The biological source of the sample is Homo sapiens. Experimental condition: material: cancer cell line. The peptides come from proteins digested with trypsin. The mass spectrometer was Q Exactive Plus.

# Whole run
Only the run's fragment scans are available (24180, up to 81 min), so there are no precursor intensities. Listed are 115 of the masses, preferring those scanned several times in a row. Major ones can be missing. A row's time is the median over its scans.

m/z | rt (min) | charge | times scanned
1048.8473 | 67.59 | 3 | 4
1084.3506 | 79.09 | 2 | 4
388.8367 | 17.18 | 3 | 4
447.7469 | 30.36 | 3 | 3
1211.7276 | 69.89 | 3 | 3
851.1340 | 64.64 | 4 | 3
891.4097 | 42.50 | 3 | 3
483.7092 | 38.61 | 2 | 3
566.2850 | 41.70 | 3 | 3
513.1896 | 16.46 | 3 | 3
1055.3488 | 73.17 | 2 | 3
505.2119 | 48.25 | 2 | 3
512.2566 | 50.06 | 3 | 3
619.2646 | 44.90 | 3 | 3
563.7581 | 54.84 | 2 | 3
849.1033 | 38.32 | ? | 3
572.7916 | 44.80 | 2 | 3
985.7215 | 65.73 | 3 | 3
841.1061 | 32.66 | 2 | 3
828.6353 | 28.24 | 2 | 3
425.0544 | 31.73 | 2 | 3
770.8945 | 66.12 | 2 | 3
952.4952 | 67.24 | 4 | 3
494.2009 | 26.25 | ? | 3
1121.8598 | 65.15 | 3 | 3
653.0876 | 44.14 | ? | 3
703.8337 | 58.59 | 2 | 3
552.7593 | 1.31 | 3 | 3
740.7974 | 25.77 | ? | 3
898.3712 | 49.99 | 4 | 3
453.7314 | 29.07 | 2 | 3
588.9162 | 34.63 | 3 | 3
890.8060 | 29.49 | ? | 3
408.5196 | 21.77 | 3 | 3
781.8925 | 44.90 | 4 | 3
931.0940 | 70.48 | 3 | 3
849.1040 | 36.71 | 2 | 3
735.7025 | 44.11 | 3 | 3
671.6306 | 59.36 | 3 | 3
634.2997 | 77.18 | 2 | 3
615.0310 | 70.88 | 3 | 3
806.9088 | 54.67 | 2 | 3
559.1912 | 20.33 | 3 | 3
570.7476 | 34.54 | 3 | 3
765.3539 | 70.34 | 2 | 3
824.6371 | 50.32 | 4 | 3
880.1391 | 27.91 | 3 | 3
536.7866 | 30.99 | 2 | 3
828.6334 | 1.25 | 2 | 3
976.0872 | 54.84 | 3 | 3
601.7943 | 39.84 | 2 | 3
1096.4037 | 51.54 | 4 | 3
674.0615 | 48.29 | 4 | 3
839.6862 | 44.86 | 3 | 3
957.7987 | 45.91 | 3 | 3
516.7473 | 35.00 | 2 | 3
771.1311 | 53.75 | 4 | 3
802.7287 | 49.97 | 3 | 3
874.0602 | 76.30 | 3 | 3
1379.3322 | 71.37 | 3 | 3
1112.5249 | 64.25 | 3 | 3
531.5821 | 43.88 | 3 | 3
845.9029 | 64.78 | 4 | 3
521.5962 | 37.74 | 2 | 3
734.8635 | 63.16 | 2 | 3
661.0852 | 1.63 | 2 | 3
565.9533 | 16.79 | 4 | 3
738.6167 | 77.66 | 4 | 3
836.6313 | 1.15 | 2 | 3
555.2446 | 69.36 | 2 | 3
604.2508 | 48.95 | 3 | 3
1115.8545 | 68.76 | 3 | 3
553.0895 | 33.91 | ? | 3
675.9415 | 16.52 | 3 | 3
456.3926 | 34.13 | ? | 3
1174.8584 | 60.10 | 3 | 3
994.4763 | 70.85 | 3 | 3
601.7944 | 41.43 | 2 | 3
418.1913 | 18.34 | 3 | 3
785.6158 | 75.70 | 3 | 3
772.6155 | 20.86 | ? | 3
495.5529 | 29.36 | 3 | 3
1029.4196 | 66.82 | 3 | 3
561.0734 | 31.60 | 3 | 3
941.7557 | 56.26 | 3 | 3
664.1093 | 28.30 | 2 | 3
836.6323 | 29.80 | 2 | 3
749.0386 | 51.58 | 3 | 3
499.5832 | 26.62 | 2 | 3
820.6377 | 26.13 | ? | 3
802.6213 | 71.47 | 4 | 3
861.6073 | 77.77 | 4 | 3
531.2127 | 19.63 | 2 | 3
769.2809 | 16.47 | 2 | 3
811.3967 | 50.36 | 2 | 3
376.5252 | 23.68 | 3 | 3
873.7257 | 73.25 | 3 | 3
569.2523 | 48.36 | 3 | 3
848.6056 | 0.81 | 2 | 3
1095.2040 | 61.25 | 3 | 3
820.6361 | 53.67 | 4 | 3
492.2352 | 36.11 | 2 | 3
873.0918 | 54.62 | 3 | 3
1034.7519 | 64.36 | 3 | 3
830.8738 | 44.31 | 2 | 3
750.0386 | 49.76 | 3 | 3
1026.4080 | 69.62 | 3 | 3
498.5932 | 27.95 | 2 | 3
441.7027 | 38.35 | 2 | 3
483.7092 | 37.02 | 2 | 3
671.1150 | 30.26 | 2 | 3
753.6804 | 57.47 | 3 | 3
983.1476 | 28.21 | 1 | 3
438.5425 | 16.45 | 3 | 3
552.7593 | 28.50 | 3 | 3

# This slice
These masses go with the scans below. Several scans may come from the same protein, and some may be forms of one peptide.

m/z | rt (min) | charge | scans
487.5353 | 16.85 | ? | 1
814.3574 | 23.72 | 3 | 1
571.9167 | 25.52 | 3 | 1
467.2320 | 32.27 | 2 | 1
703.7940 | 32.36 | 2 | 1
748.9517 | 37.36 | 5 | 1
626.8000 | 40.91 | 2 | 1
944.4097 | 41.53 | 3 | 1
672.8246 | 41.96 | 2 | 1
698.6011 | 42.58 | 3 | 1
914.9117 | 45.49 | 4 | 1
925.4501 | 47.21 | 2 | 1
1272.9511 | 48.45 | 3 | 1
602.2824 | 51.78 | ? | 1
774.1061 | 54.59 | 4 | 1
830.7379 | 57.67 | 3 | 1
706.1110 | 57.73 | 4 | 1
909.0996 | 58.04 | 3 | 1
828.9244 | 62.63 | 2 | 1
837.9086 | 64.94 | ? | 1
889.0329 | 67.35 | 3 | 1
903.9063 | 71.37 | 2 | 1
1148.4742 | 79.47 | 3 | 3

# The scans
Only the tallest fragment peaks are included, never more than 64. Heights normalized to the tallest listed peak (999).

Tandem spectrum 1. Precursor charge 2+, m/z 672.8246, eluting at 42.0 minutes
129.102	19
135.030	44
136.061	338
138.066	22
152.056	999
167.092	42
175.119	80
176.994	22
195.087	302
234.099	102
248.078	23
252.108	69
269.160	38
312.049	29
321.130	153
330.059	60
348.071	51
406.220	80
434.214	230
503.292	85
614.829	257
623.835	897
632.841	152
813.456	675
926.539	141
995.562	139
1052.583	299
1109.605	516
Sequence: HGGS[Phospho]LPNVSQLR (99%)
From: CREB-regulated transcription coactivator 3 (CRTC3, Q6UUV7)
Interpreted peaks: y(1) (175.119) | y(4) (503.292) | y(7) (813.456) | y(8) (926.539) | b(2) (195.087) | b(3) (252.108) | y(9)-98 (995.562) | y(10)-98 (1052.583) | y(11)-98 (1109.605) | b(3)-18 (234.099) | b(4)-98 (321.130) | b(5)-98 (434.214) | a(2) (167.092) | prec-98^2 (623.835)

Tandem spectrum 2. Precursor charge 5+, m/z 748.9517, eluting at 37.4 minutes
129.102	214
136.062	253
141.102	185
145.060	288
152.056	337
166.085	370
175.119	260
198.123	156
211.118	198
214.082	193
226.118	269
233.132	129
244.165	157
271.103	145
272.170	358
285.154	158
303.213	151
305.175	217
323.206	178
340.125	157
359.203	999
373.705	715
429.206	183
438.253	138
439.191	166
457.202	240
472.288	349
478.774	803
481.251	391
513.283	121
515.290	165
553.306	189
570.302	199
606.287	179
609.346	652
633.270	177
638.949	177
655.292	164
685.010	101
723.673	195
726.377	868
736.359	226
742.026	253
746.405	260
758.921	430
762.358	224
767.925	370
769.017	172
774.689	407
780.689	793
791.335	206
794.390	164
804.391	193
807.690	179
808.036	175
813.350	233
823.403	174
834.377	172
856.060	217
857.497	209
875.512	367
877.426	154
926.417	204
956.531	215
Sequence: ARPSS[Phospho]PSTSWHRPASPC[Carbamidomethyl]PS[Phospho]PGPGHTLPPKPPSPR (25%); else ARPSS[Phospho]PSTSWHRPAS[Phospho]PC[Carbamidomethyl]PSPGPGHTLPPKPPSPR (10%); else ARPS[Phospho]SPSTSWHRPASPC[Carbamidomethyl]PS[Phospho]PGPGHTLPPKPPSPR (10%); else none of these (55%)
Localization is not certain.
From: MAP7 domain-containing protein 1 (MAP7D1, Q3KQU3), if the peptide is right
Interpreted peaks (top candidate): y(1) (175.119) | y(2) (272.170) | y(3) (359.203) | y(5) (553.306) | y(8) (875.512) | y(8)^2 (438.253) | y(15)^2 (767.925) | y(8)-18 (857.497) | y(15)-18^2 (758.921) | b(2)-17 (211.118) | b(5)-98 (481.251) | b(15)-98^2 (794.390) | b(15)-18^2 (834.377) | internal-PPK (323.206)

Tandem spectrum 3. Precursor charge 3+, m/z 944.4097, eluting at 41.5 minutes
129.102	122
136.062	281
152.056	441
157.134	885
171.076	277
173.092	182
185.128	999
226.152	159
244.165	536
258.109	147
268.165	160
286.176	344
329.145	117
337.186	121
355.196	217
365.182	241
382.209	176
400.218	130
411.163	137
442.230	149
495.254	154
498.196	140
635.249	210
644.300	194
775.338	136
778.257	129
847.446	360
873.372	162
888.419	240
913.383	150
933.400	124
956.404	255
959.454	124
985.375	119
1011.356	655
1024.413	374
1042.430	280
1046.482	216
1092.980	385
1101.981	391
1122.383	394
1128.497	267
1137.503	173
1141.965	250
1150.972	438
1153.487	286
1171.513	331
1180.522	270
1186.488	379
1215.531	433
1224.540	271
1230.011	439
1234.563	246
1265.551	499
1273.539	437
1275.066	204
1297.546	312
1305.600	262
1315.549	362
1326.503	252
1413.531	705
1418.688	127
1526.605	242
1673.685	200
Sequence: LATSSASSQSHTFISSVESEC[Carbamidomethyl]HSS[Phospho]PK (95%)
From: Serine/threonine-protein kinase greatwall (MASTL, Q96GX5)
Interpreted peaks: y(2) (244.165) | y(3) (411.163) | y(4) (498.196) | y(5) (635.249) | y(8) (1011.356) | y(11) (1326.503) | y(12) (1413.531) | y(13) (1526.605) | y(14) (1673.685) | y(16)^2 (956.404) | y(20)^2 (1150.972) | y(21)^2 (1186.488) | y(22)^2 (1230.011) | y(23)^2 (1273.539) | b(2) (185.128) | b(3) (286.176) | b(13) (1305.600) | b(14) (1418.688) | y(1)-18 (129.102) | y(4)-98 (400.218) | y(6)-17 (778.257) | y(8)-98 (913.383) | y(9)-98 (1042.430) | y(9)-18 (1122.383) | y(12)-98 (1315.549) | y(20)-98^2 (1101.981) | y(20)-18^2 (1141.965) | y(21)-98^2 (1137.503) | y(23)-98^2 (1224.540) | y(24)-98^2 (1275.066) | b(3)-18 (268.165) | b(4)-18 (355.196) | b(5)-18 (442.230) | b(13)-18^2 (644.300) | a(2) (157.134) | internal-AT (173.092)

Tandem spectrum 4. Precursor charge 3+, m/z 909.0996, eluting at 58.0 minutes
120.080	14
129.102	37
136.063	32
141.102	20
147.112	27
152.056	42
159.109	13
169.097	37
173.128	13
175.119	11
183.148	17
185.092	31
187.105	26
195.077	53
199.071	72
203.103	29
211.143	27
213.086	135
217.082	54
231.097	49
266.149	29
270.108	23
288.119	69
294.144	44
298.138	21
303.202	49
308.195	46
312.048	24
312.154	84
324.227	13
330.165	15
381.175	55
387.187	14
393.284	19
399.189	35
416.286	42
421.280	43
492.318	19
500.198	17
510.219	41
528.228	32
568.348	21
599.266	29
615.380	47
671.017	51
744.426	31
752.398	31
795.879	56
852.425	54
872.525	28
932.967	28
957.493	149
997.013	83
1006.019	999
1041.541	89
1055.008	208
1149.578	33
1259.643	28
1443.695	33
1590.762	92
Sequence: ETVSEAPPLLFS[Phospho]DEEEKEAQLGVK (99%)
From: WASH complex subunit 2C (WASHC2C, Q9Y4E1) (or a close relative)
Interpreted peaks: y(1) (147.112) | y(3) (303.202) | y(4) (416.286) | y(6) (615.380) | y(6)^2 (308.195) | y(7) (744.426) | y(8) (872.525) | y(11) (1259.643) | y(18)^2 (1055.008) | b(2) (231.097) | b(3) (330.165) | y(1)-18 (129.102) | y(13)-98 (1443.695) | y(14)-98 (1590.762) | y(14)-98^2 (795.879) | y(15)-98^2 (852.425) | y(17)-98^2 (957.493) | y(18)-98^2 (1006.019) | y(19)-98^2 (1041.541) | y(21)-98^2 (1149.578) | b(2)-18 (213.086) | b(3)-18 (312.154) | b(4)-18 (399.189) | b(5)-18 (528.228) | b(6)-18 (599.266) | a(2) (203.103) | internal-AP-28 (141.102) | internal-AP (169.097) | internal-PL-28 (183.148) | internal-VS (187.105) | internal-SE-18 (199.071) | internal-PL (211.143) | internal-SE (217.082) | internal-APP (266.149) | internal-SEA-18 (270.108) | internal-SEA (288.119) | internal-EAP (298.138) | internal-PLL (324.227) | internal-EEK (387.187) | internal-PPLL (421.280) | internal-PPLLF (568.348) | immonium F (120.080)

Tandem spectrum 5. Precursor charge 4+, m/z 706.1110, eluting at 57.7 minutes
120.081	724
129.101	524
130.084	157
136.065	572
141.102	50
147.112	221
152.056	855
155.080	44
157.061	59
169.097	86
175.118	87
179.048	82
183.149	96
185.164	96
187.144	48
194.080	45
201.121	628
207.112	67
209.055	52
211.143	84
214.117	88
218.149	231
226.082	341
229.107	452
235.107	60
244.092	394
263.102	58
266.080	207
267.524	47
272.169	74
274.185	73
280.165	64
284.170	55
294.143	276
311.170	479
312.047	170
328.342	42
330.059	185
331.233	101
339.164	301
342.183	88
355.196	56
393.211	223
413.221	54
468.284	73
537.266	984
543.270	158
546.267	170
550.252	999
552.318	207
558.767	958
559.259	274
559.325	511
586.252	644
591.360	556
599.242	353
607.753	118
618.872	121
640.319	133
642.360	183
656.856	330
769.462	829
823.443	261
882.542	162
Sequence: ENIVNSFTDKQQT[Phospho]PEKLPIPMIAK (50%); else ENIVNS[Phospho]FTDKQQTPEKLPIPMIAK (30%); else ENIVNSFT[Phospho]DKQQTPEKLPIPMIAK (10%)
Localization is not certain.
From: Serine/threonine-protein kinase greatwall (MASTL, Q96GX5)
Interpreted peaks (top candidate): y(1) (147.112) | y(2) (218.149) | y(3) (331.233) | y(5) (559.325) | y(5)^2 (280.165) | y(7) (769.462) | y(8) (882.542) | y(11)^2 (618.872) | b(2) (244.092) | y(1)-18 (129.101) | y(1)-17 (130.084) | y(2)-17 (201.121) | b(2)-18 (226.082) | b(3)-18 (339.164) | internal-IPM (342.183) | internal-PEK (355.196) | internal-PMIA (413.221) | internal-PIPMI (552.318) | immonium F (120.081)

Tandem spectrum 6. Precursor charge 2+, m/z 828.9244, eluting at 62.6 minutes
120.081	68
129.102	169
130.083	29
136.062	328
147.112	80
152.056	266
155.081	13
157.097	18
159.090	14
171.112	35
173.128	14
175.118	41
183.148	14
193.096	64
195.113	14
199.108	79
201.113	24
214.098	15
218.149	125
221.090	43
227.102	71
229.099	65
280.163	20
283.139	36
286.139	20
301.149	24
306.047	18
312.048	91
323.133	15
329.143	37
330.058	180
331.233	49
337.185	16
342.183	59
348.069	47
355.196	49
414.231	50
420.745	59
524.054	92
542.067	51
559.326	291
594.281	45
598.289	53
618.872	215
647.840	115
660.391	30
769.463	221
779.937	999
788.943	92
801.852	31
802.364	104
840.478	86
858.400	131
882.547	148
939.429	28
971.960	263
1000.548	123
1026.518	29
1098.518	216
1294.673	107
Sequence: [Gln->pyro-Glu]-QQT[Phospho]PEKLPIPMIAK (99%)
From: Serine/threonine-protein kinase greatwall (MASTL, Q96GX5)
Interpreted peaks: y(1) (147.112) | y(2) (218.149) | y(3) (331.233) | y(5) (559.326) | y(7) (769.463) | y(8) (882.547) | y(11)^2 (618.872) | b(9) (1098.518) | b(10)^2 (598.289) | y(1)-18 (129.102) | y(12)-98^2 (660.391) | b(3)-98 (323.133) | b(9)-98 (1000.548) | prec-98^2 (779.937) | internal-PE-28 (199.108) | internal-PE (227.102) | internal-PM (229.099) | internal-PEK-18 (337.185) | internal-IPM (342.183) | internal-PEK (355.196)

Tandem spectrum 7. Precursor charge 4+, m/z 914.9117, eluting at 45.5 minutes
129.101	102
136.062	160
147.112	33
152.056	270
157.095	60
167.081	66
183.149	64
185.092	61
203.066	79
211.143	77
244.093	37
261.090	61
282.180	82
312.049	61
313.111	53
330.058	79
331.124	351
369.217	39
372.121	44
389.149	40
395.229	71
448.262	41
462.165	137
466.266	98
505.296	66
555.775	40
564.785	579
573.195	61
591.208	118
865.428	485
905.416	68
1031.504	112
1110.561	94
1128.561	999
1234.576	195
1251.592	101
Sequence: SDQMEPS[Phospho]PLASSLSDTNKDSTGSLPGSGSTHGTSLK (20%); else SDQMEPSPLASSLS[Phospho]DTNKDSTGSLPGSGSTHGTSLK (5%); else SDQMEPSPLASS[Phospho]LSDTNKDSTGSLPGSGSTHGTSLK (5%); else SDQMEPSPLASSLSDTNKDS[Phospho]TGSLPGSGSTHGTSLK (5%); else none of these (65%)
Localization is not certain.
From: Nuclear receptor coactivator 2 (NCOA2, Q15596), if the peptide is right
Interpreted peaks (top candidate): y(1) (147.112) | y(5) (505.296) | y(11) (1031.504) | y(12) (1128.561) | y(12)^2 (564.785) | b(2) (203.066) | b(3) (331.124) | b(4) (462.165) | b(5) (591.208) | y(1)-18 (129.101) | y(12)-18 (1110.561) | y(12)-18^2 (555.775) | b(3)-18 (313.111) | b(5)-18 (573.195) | internal-PL-28 (183.149) | internal-PL (211.143) | internal-DQ (244.093) | internal-ME (261.090) | internal-PLA (282.180) | internal-QME (389.149)

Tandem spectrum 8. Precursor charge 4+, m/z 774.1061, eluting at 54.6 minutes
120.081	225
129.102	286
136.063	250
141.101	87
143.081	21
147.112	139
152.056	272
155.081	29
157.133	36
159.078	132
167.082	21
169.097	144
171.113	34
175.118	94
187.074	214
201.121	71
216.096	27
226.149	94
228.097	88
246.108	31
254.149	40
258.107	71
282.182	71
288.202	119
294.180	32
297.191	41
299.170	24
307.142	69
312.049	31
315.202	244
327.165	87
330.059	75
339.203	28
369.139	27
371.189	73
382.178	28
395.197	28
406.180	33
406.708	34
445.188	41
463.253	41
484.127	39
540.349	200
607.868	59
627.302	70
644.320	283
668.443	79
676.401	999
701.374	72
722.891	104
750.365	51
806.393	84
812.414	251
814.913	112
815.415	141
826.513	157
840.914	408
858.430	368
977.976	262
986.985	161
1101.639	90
Sequence: AKS[Phospho]PMFPALGEASS[Phospho]DDDLFQSAKPKPAK (85%); else AKS[Phospho]PMFPALGEAS[Phospho]SDDDLFQSAKPKPAK (15%)
Localization is not certain.
From: WASH complex subunit 2C (WASHC2C, Q9Y4E1) (or a close relative)
Interpreted peaks (top candidate): y(1) (147.112) | y(3) (315.202) | y(5) (540.349) | y(6) (668.443) | y(8) (826.513) | y(10) (1101.639) | y(11)^2 (607.868) | y(13)^2 (722.891) | y(1)-18 (129.102) | y(2)-17 (201.121) | y(3)-18 (297.191) | y(15)-98^2 (814.913) | y(16)-98^2 (858.430) | y(19)-98^2 (986.985) | b(6)-98 (644.320) | b(7)-98^2 (371.189) | b(8)-98 (812.414) | b(8)-98^2 (406.708) | b(9)-98^2 (463.253) | internal-GEA (258.107) | internal-PAL (282.182) | internal-PALG (339.203) | immonium F (120.081) | y(15)-98^2 isotope (815.415)

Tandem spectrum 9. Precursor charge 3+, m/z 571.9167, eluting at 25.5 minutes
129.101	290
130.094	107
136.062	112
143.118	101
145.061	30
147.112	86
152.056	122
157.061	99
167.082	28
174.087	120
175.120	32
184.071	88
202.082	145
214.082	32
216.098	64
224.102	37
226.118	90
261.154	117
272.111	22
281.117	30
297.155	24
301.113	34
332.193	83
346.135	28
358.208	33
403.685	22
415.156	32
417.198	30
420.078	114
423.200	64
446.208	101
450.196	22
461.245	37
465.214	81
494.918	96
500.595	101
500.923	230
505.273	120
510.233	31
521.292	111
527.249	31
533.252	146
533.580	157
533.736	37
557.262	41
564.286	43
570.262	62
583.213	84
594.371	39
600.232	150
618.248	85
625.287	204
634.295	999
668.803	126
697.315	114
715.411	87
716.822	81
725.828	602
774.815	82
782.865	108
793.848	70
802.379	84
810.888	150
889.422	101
Sequence: QSPS[Phospho]SKHS[Phospho]PLTASAR (40%); else QS[Phospho]PSSKHS[Phospho]PLTASAR (25%); else QSPSS[Phospho]KHS[Phospho]PLTASAR (25%)
Localization is not certain.
From: Histone-lysine N-methyltransferase, H3 lysine-79 specific (DOT1L, Q8TEK3)
Interpreted peaks (top candidate): y(1) (175.120) | y(5) (505.273) | y(7) (715.411) | y(7)^2 (358.208) | y(9)^2 (510.233) | b(2) (216.098) | y(9)-98^2 (461.245)

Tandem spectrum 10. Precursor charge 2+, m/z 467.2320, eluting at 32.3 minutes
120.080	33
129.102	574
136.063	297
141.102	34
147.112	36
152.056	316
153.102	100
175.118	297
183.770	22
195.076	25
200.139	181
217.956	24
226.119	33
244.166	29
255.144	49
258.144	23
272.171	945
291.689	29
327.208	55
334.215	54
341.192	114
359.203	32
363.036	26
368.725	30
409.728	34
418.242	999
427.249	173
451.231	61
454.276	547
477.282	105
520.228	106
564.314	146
Sequence: unassigned

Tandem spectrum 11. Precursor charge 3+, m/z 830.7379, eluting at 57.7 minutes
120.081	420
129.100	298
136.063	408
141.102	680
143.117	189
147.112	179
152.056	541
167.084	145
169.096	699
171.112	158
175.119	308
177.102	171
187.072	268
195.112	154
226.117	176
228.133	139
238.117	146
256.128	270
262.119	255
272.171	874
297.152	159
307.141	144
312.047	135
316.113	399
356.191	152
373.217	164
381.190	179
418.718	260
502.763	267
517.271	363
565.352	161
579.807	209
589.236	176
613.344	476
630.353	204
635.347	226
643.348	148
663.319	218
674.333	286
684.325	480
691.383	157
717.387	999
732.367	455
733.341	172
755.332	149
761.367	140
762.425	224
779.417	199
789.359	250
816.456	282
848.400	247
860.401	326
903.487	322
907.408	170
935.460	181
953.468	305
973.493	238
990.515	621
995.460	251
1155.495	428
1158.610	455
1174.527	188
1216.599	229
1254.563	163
Sequence: APPPLSFSSS[Phospho]PPSPASSVSLNQGAK (30%); else APPPLSFSSSPPS[Phospho]PASSVSLNQGAK (20%); else APPPLS[Phospho]FSSSPPSPASSVSLNQGAK (20%); else APPPLSFS[Phospho]SSPPSPASSVSLNQGAK (10%); else none of these (20%)
Localization is not certain.
From: Sickle tail protein homolog (KIAA1217, Q5T5P2), if the peptide is right
Interpreted peaks (top candidate): y(1) (147.112) | y(5) (517.271) | y(6) (630.353) | y(7) (717.387) | y(8) (816.456) | y(9) (903.487) | y(10) (990.515) | y(12) (1158.610) | y(12)^2 (579.807) | b(2) (169.096) | y(1)-18 (129.100) | y(10)-17 (973.493) | b(10)-98 (953.468) | a(2) (141.102) | internal-SPA-18 (238.117) | internal-SPA (256.128) | internal-LNQ (356.191) | immonium F (120.081)

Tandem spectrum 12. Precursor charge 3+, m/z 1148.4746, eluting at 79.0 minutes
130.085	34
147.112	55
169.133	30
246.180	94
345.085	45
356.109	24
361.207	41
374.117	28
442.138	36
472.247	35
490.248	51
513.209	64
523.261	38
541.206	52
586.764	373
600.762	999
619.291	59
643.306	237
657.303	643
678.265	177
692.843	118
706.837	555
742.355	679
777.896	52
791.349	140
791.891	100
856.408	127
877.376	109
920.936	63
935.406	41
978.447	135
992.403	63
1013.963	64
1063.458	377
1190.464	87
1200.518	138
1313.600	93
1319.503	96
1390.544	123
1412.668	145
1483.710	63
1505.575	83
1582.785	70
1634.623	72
Sequence: none found

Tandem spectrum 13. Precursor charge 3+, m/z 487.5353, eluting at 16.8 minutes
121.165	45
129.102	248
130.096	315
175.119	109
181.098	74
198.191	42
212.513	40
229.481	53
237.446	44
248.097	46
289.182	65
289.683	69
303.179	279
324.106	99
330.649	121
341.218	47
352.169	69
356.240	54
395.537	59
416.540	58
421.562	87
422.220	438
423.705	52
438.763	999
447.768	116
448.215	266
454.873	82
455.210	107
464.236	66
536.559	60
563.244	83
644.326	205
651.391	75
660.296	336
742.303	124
Sequence: RAKS[Phospho]PT[Phospho]PDGSER (90%)
From: YTH domain-containing protein 1 (YTHDC1, Q96MU7)
Interpreted peaks: y(1) (175.119) | y(4) (448.215) | y(5) (563.244) | y(6) (660.296) | y(6)^2 (330.649) | b(3) (356.240) | b(6)-98^2 (352.169) | prec-98^3 (454.873) | prec-98^3 isotope (455.210)

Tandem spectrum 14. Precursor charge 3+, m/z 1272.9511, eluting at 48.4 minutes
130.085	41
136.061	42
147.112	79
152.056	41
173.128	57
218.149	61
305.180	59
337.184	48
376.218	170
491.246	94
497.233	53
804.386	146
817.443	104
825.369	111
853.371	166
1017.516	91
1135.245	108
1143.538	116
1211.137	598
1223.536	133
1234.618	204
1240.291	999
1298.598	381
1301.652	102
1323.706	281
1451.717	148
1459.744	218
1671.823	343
Sequence: SLDGAAAVDSADRS[Phospho]PRPTSAPAITQGQVAEGGVLDASAK (65%); else S[Phospho]LDGAAAVDSADRSPRPTSAPAITQGQVAEGGVLDASAK (10%); else none of these (25%)
Localization is not certain.
From: Protein 4.1 (EPB41, P11171), if the peptide is right
Interpreted peaks (top candidate): y(1) (147.112) | y(2) (218.149) | y(3) (305.180) | y(4) (376.218) | y(5) (491.246) | y(9) (817.443) | y(11) (1017.516) | y(14) (1301.652) | y(25)^2 (1211.137) | b(16)^2 (825.369) | y(1)-17 (130.085) | y(27)-98^2 (1323.706) | b(6)-18 (497.233) | b(14)-98 (1298.598) | b(30)-98^2 (1451.717) | a(2) (173.128) | prec-98^3 (1240.291)

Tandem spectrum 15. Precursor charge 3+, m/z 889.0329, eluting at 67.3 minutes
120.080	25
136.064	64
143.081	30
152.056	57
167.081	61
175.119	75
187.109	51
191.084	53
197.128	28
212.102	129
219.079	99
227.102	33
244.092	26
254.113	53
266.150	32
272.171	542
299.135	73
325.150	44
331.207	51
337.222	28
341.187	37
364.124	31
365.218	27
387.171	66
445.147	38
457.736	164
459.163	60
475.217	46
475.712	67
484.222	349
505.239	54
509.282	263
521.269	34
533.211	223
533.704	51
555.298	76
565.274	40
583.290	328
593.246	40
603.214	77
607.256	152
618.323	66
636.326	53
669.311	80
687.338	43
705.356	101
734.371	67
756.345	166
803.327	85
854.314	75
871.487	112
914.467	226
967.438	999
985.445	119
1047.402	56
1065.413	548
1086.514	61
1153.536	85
Sequence: SMVS[Phospho]PVPS[Phospho]PTGTISVPNSC[Carbamidomethyl]PAS[Phospho]PR (70%); else SMVS[Phospho]PVPSPTGT[Phospho]ISVPNSC[Carbamidomethyl]PAS[Phospho]PR (10%); else SMVS[Phospho]PVPSPT[Phospho]GTISVPNSC[Carbamidomethyl]PAS[Phospho]PR (5%); else none of these (15%)
Localization is not certain.
From: Forkhead box protein K1 (FOXK1, P85037)
Interpreted peaks (top candidate): y(1) (175.119) | y(2) (272.171) | y(5) (607.256) | y(7) (854.314) | y(9) (1065.413) | y(9)^2 (533.211) | b(2) (219.079) | y(5)-98 (509.282) | y(6)-98 (669.311) | y(7)-98 (756.345) | y(9)-98 (967.438) | y(9)-18 (1047.402) | y(11)-98 (1153.536) | b(4)-98 (387.171) | b(5)-98 (484.222) | b(6)-98 (583.290) | a(2) (191.084) | internal-SV (187.109) | internal-PV (197.128) | internal-PN (212.102) | internal-PNS (299.135) | internal-VS[Phospho]P (364.124) | internal-PNSC[Carbamidomethyl] (459.163)

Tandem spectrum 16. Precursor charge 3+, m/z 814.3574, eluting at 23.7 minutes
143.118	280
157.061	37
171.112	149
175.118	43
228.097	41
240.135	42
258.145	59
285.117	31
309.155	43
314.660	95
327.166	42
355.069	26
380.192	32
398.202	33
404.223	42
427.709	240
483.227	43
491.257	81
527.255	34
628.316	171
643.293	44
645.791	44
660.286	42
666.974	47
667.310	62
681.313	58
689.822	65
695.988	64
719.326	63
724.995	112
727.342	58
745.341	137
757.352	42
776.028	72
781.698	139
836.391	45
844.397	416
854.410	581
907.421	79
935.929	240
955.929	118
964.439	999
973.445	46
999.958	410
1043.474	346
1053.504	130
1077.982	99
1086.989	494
Sequence: GLSSAGGGS[Phospho]PHREDAQPEHSASAR (99%)
From: Transcription factor IIIB 90 kDa subunit (BRF1, Q92994)
Interpreted peaks: y(1) (175.118) | y(4) (404.223) | y(5) (491.257) | y(6) (628.316) | y(6)^2 (314.660) | y(7) (757.352) | y(8) (854.410) | y(8)^2 (427.709) | y(10) (1053.504) | y(10)^2 (527.255) | y(13)^2 (727.342) | y(15)^2 (844.397) | b(2) (171.112) | b(3) (258.145) | y(8)-18 (836.391) | y(9)-17^2 (483.227) | y(17)-98^2 (907.421) | y(18)-98^2 (935.929) | y(19)-98^2 (964.439) | y(20)-98^2 (999.958) | y(21)-98^2 (1043.474) | y(22)-98^2 (1086.989) | b(3)-18 (240.135) | b(4)-18 (327.166) | b(5)-18 (398.202) | b(14)-98^2 (645.791) | b(15)-98^2 (681.313) | b(16)-98^2 (745.341) | a(2) (143.118) | prec-98^3 (781.698)

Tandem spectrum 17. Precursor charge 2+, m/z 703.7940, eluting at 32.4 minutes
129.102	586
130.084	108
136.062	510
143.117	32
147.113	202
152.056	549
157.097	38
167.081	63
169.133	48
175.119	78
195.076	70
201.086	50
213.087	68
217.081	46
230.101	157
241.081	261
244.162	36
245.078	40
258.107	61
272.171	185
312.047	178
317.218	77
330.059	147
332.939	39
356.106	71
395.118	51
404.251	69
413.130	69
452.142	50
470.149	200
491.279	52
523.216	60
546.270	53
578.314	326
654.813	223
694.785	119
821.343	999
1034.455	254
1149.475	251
Sequence: QEDGGVY[Phospho]SSSGLK (99%)
From: Tyrosine-protein kinase Fer (FER, P16591)
Interpreted peaks: y(1) (147.113) | y(3) (317.218) | y(4) (404.251) | y(5) (491.279) | y(6) (578.314) | y(7) (821.343) | y(10) (1034.455) | y(11) (1149.475) | b(2) (258.107) | y(1)-18 (129.102) | y(1)-17 (130.084) | b(2)-17 (241.081) | b(3)-17 (356.106) | b(4)-17 (413.130) | b(5)-17 (470.149) | prec-18^2 (694.785) | internal-GV (157.097) | internal-ED-28 (217.081) | internal-ED (245.078)

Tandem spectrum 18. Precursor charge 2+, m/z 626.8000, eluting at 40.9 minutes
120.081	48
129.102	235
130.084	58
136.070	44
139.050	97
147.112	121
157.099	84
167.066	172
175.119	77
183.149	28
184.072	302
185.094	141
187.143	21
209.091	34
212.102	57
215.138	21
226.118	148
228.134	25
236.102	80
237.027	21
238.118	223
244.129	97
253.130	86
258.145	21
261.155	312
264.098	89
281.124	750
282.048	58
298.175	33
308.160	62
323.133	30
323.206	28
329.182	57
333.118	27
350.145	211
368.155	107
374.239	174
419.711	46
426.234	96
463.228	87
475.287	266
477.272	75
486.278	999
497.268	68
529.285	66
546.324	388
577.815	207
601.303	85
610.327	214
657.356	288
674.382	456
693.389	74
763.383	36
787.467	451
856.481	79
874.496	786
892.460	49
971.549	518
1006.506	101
Sequence: S[Phospho]NPSIQATLNK (99%)
From: CREB-regulated transcription coactivator 3 (CRTC3, Q6UUV7)
Interpreted peaks: y(1) (147.112) | y(2) (261.155) | y(3) (374.239) | y(4) (475.287) | y(5) (546.324) | y(6) (674.382) | y(7) (787.467) | y(8) (874.496) | y(9) (971.549) | y(9)^2 (486.278) | b(2) (282.048) | y(1)-18 (129.102) | y(2)-17 (244.129) | y(6)-17 (657.356) | y(6)-17^2 (329.182) | y(8)-18 (856.481) | y(9)-18^2 (477.272) | b(2)-98 (184.072) | b(3)-98 (281.124) | b(4)-98 (368.155) | prec-98^2 (577.815) | internal-PS (185.094) | internal-TL-28 (187.143) | internal-NP (212.102) | internal-TL (215.138) | internal-LN (228.134) | internal-PSI (298.175) | internal-PSIQ (426.234) | internal-PSIQA (497.268)

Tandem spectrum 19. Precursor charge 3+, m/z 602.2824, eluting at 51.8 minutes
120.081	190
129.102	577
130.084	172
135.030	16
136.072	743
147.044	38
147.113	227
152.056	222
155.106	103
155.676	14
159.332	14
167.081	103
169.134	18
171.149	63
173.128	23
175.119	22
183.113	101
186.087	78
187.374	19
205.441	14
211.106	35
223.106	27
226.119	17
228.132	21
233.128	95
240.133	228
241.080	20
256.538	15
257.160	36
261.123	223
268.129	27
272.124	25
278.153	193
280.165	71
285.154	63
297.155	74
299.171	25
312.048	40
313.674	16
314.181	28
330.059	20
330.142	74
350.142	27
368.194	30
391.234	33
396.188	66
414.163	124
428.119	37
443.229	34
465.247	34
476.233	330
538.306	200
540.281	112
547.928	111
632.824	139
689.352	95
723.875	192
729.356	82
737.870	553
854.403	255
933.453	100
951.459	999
Sequence: YPS[Phospho]LGQKPGGSDFLMK (99%)
From: Alpha-endosulfine (ENSA, O43768)
Interpreted peaks: y(1) (147.113) | y(2) (278.153) | y(3) (391.234) | y(4) (538.306) | y(8) (854.403) | y(9) (951.459) | y(9)^2 (476.233) | y(10)^2 (540.281) | y(12)^2 (632.824) | y(15)^3 (547.928) | b(2) (261.123) | b(3) (428.119) | y(1)-18 (129.102) | y(1)-17 (130.084) | y(9)-18 (933.453) | y(14)-98^2 (723.875) | b(3)-98 (330.142) | b(4)-98 (443.229) | a(2) (233.128) | internal-GQ (186.087) | internal-QK (257.160) | internal-LGQ (299.171) | internal-GQK (314.181) | internal-PGGSD (414.163) | immonium F (120.081)

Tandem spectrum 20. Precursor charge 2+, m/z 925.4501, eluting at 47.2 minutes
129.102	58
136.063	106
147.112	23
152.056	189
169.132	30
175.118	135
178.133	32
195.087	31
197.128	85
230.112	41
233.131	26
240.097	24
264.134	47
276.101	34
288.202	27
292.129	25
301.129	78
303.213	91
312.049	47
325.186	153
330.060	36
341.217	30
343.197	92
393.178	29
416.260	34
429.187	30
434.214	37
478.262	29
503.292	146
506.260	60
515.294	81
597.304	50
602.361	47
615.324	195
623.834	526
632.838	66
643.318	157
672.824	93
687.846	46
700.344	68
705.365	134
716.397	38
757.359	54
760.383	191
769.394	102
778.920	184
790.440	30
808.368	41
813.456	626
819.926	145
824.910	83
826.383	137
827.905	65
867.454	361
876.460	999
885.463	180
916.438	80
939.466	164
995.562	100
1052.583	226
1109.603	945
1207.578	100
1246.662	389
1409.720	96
Relative to scan 1, the neutral mass is about 505.25 Da heavier. Recurring here: scan 1's y(1), y(4) and y(7). Moved by the same mass: scan 1's b(2) to 700.344 (b(6) here), b(3) to 757.359 (b(7) here).
Sequence: LTQYHGGS[Phospho]LPNVSQLR (99%)
From: CREB-regulated transcription coactivator 3 (CRTC3, Q6UUV7)
Interpreted peaks: y(1) (175.118) | y(2) (288.202) | y(3) (416.260) | y(4) (503.292) | y(5) (602.361) | y(6) (716.397) | y(7) (813.456) | y(11) (1207.578) | y(12)^2 (672.824) | b(3) (343.197) | b(4) (506.260) | b(5) (643.318) | b(6) (700.344) | b(7) (757.359) | y(9)-98 (995.562) | y(10)-98 (1052.583) | y(11)-98 (1109.603) | y(12)-98 (1246.662) | y(12)-98^2 (623.834) | y(13)-98 (1409.720) | y(13)-98^2 (705.365) | y(14)-98^2 (769.394) | y(15)-98^2 (819.926) | b(2)-18 (197.128) | b(3)-18 (325.186) | b(8)-98 (826.383) | b(9)-98 (939.466) | a(4) (478.262) | a(5) (615.324) | prec-98^2 (876.460) | prec-18^2 (916.438) | internal-HG (195.087) | internal-TQ (230.112) | internal-QY-28 (264.134) | internal-QY (292.129) | internal-YH (301.129) | internal-TQY (393.178) | internal-QYH (429.187)

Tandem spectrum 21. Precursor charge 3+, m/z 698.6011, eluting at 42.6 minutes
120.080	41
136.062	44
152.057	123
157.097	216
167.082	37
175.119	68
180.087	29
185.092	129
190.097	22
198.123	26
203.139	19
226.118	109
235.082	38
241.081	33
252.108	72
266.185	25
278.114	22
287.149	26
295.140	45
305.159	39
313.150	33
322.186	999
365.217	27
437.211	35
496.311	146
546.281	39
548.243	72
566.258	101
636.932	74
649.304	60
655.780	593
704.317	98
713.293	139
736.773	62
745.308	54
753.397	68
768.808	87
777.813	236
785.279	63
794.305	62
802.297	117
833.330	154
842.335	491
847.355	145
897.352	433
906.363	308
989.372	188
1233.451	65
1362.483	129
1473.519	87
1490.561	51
Sequence: SPQEEDFRC[Carbamidomethyl]PS[Phospho]DEDFR (99%)
From: RNA-binding protein 12B (RBM12B, Q8IXT5)
Interpreted peaks: y(1) (175.119) | y(2) (322.186) | y(3) (437.211) | y(4) (566.258) | b(2) (185.092) | b(3) (313.150) | b(7) (833.330) | y(2)-17 (305.159) | y(4)-18 (548.243) | y(7)-98 (847.355) | y(10)-98^2 (655.780) | y(11)-98^2 (713.293) | y(12)-98^2 (777.813) | y(13)-98^2 (842.335) | y(14)-98^2 (906.363) | b(2)-18 (167.082) | b(3)-18 (295.140) | a(2) (157.097) | internal-PQ-28 (198.123) | internal-PQ (226.118) | immonium F (120.080)

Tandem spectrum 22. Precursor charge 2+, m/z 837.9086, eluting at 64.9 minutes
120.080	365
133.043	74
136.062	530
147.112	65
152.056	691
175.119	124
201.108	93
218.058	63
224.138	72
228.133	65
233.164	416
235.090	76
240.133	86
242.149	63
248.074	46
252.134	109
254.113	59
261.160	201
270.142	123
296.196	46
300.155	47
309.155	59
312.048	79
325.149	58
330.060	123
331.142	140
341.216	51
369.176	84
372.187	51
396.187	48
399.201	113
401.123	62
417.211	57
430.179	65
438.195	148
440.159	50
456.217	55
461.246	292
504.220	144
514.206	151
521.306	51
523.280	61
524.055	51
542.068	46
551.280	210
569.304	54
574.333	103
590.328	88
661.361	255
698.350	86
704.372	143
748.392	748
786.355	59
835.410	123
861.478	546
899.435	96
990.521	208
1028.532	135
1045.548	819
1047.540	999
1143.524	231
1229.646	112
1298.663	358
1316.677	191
Sequence: LFSS[Phospho]LGELSSISAQR (75%); else LFS[Phospho]SLGELSSISAQR (25%)
Localization is not certain.
From: SH3 and multiple ankyrin repeat domains protein 3 (SHANK3, Q9BYB0)
Interpreted peaks (top candidate): y(1) (175.119) | y(4) (461.246) | y(5) (574.333) | y(6) (661.361) | y(7) (748.392) | y(8) (861.478) | y(9) (990.521) | y(10) (1047.540) | b(2) (261.160) | y(12)-98 (1229.646) | y(13)-98 (1316.677) | b(4)-98 (417.211) | a(2) (233.164) | internal-LGE (300.155) | immonium F (120.080)

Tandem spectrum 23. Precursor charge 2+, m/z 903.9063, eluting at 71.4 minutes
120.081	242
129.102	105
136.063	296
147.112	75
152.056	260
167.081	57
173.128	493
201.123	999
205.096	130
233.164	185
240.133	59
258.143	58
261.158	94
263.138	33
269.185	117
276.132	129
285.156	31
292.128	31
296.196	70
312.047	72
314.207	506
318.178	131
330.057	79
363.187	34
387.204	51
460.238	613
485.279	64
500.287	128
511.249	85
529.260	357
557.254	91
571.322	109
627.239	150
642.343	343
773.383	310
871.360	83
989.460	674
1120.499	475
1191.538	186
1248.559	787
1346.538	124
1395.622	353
Sequence: SLLFGAMSEMIS[Phospho]PSEK (99%)
From: Treslin (TICRR, Q7Z2Z1)
Interpreted peaks: y(1) (147.112) | y(3) (363.187) | y(4) (460.238) | y(5) (627.239) | y(7) (871.360) | y(12) (1346.538) | b(2) (201.123) | b(3) (314.207) | y(1)-18 (129.102) | y(2)-18 (258.143) | y(5)-98 (529.260) | y(6)-98 (642.343) | y(7)-98 (773.383) | y(9)-98 (989.460) | y(10)-98 (1120.499) | y(11)-98 (1191.538) | y(12)-98 (1248.559) | y(13)-98 (1395.622) | b(3)-18 (296.196) | b(5)-18 (500.287) | b(6)-18 (571.322) | a(2) (173.128) | internal-FG (205.096) | internal-LF-28 (233.164) | internal-LF (261.158) | internal-FGA (276.132) | internal-LFG (318.178) | immonium F (120.081)

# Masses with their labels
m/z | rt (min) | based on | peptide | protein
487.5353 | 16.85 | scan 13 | RAKS[Phospho]PT[Phospho]PDGSER | YTHDC1
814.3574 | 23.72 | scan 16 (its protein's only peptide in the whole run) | GLSSAGGGS[Phospho]PHREDAQPEHSASAR | BRF1 (rests on one peptide)
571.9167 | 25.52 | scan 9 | QSPS[Phospho]SKHS[Phospho]PLTASAR (site uncertain) | DOT1L
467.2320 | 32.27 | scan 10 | no label | -
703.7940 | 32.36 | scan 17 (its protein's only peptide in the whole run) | QEDGGVY[Phospho]SSSGLK | FER (rests on one peptide)
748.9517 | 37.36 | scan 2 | ARPSS[Phospho]PSTSWHRPASPC[Carbamidomethyl]PS[Phospho]PGPGHTLPPKPPSPR (only a guess) | MAP7D1, if the peptide is right
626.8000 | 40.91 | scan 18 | S[Phospho]NPSIQATLNK | CRTC3
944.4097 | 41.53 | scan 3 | LATSSASSQSHTFISSVESEC[Carbamidomethyl]HSS[Phospho]PK | MASTL
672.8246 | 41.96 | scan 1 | HGGS[Phospho]LPNVSQLR | CRTC3
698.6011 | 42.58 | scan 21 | SPQEEDFRC[Carbamidomethyl]PS[Phospho]DEDFR | RBM12B
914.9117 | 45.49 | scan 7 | SDQMEPS[Phospho]PLASSLSDTNKDSTGSLPGSGSTHGTSLK (only a guess) | NCOA2, if the peptide is right
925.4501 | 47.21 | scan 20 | LTQYHGGS[Phospho]LPNVSQLR | CRTC3
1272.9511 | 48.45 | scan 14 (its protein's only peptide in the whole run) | SLDGAAAVDSADRS[Phospho]PRPTSAPAITQGQVAEGGVLDASAK (uncertain) | EPB41, if the peptide is right (rests on one peptide)
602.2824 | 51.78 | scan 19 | YPS[Phospho]LGQKPGGSDFLMK | ENSA
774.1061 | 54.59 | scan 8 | AKS[Phospho]PMFPALGEASS[Phospho]DDDLFQSAKPKPAK (site uncertain) | WASHC2C (or a close relative)
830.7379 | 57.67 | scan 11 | APPPLSFSSS[Phospho]PPSPASSVSLNQGAK (only a guess) | KIAA1217, if the peptide is right
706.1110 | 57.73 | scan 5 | ENIVNSFTDKQQT[Phospho]PEKLPIPMIAK (site uncertain) | MASTL
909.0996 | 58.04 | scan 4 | ETVSEAPPLLFS[Phospho]DEEEKEAQLGVK | WASHC2C (or a close relative)
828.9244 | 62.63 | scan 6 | [Gln->pyro-Glu]-QQT[Phospho]PEKLPIPMIAK | MASTL
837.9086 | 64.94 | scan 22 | LFSS[Phospho]LGELSSISAQR (site uncertain) | SHANK3
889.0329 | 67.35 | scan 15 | SMVS[Phospho]PVPS[Phospho]PTGTISVPNSC[Carbamidomethyl]PAS[Phospho]PR (site uncertain) | FOXK1
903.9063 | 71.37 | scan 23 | SLLFGAMSEMIS[Phospho]PSEK | TICRR
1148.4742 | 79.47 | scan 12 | no label | -

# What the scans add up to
- Scans 1, 18 and 20: 3 peptides of CREB-regulated transcription coactivator 3 (CRTC3, Q6UUV7). These scans cover residues 55-70 and 329-339 of its 619 residues.
- Scans 3, 5 and 6: 3 peptides of Serine/threonine-protein kinase greatwall (MASTL, Q96GX5). These scans cover residues 297-322 and 507-530 of its 879 residues.
- Scans 4 and 8: 2 peptides of WASH complex subunit 2C (WASHC2C, Q9Y4E1). These scans cover residues 717-740 and 1167-1194 of its 1341 residues. Each could also come from a close relative.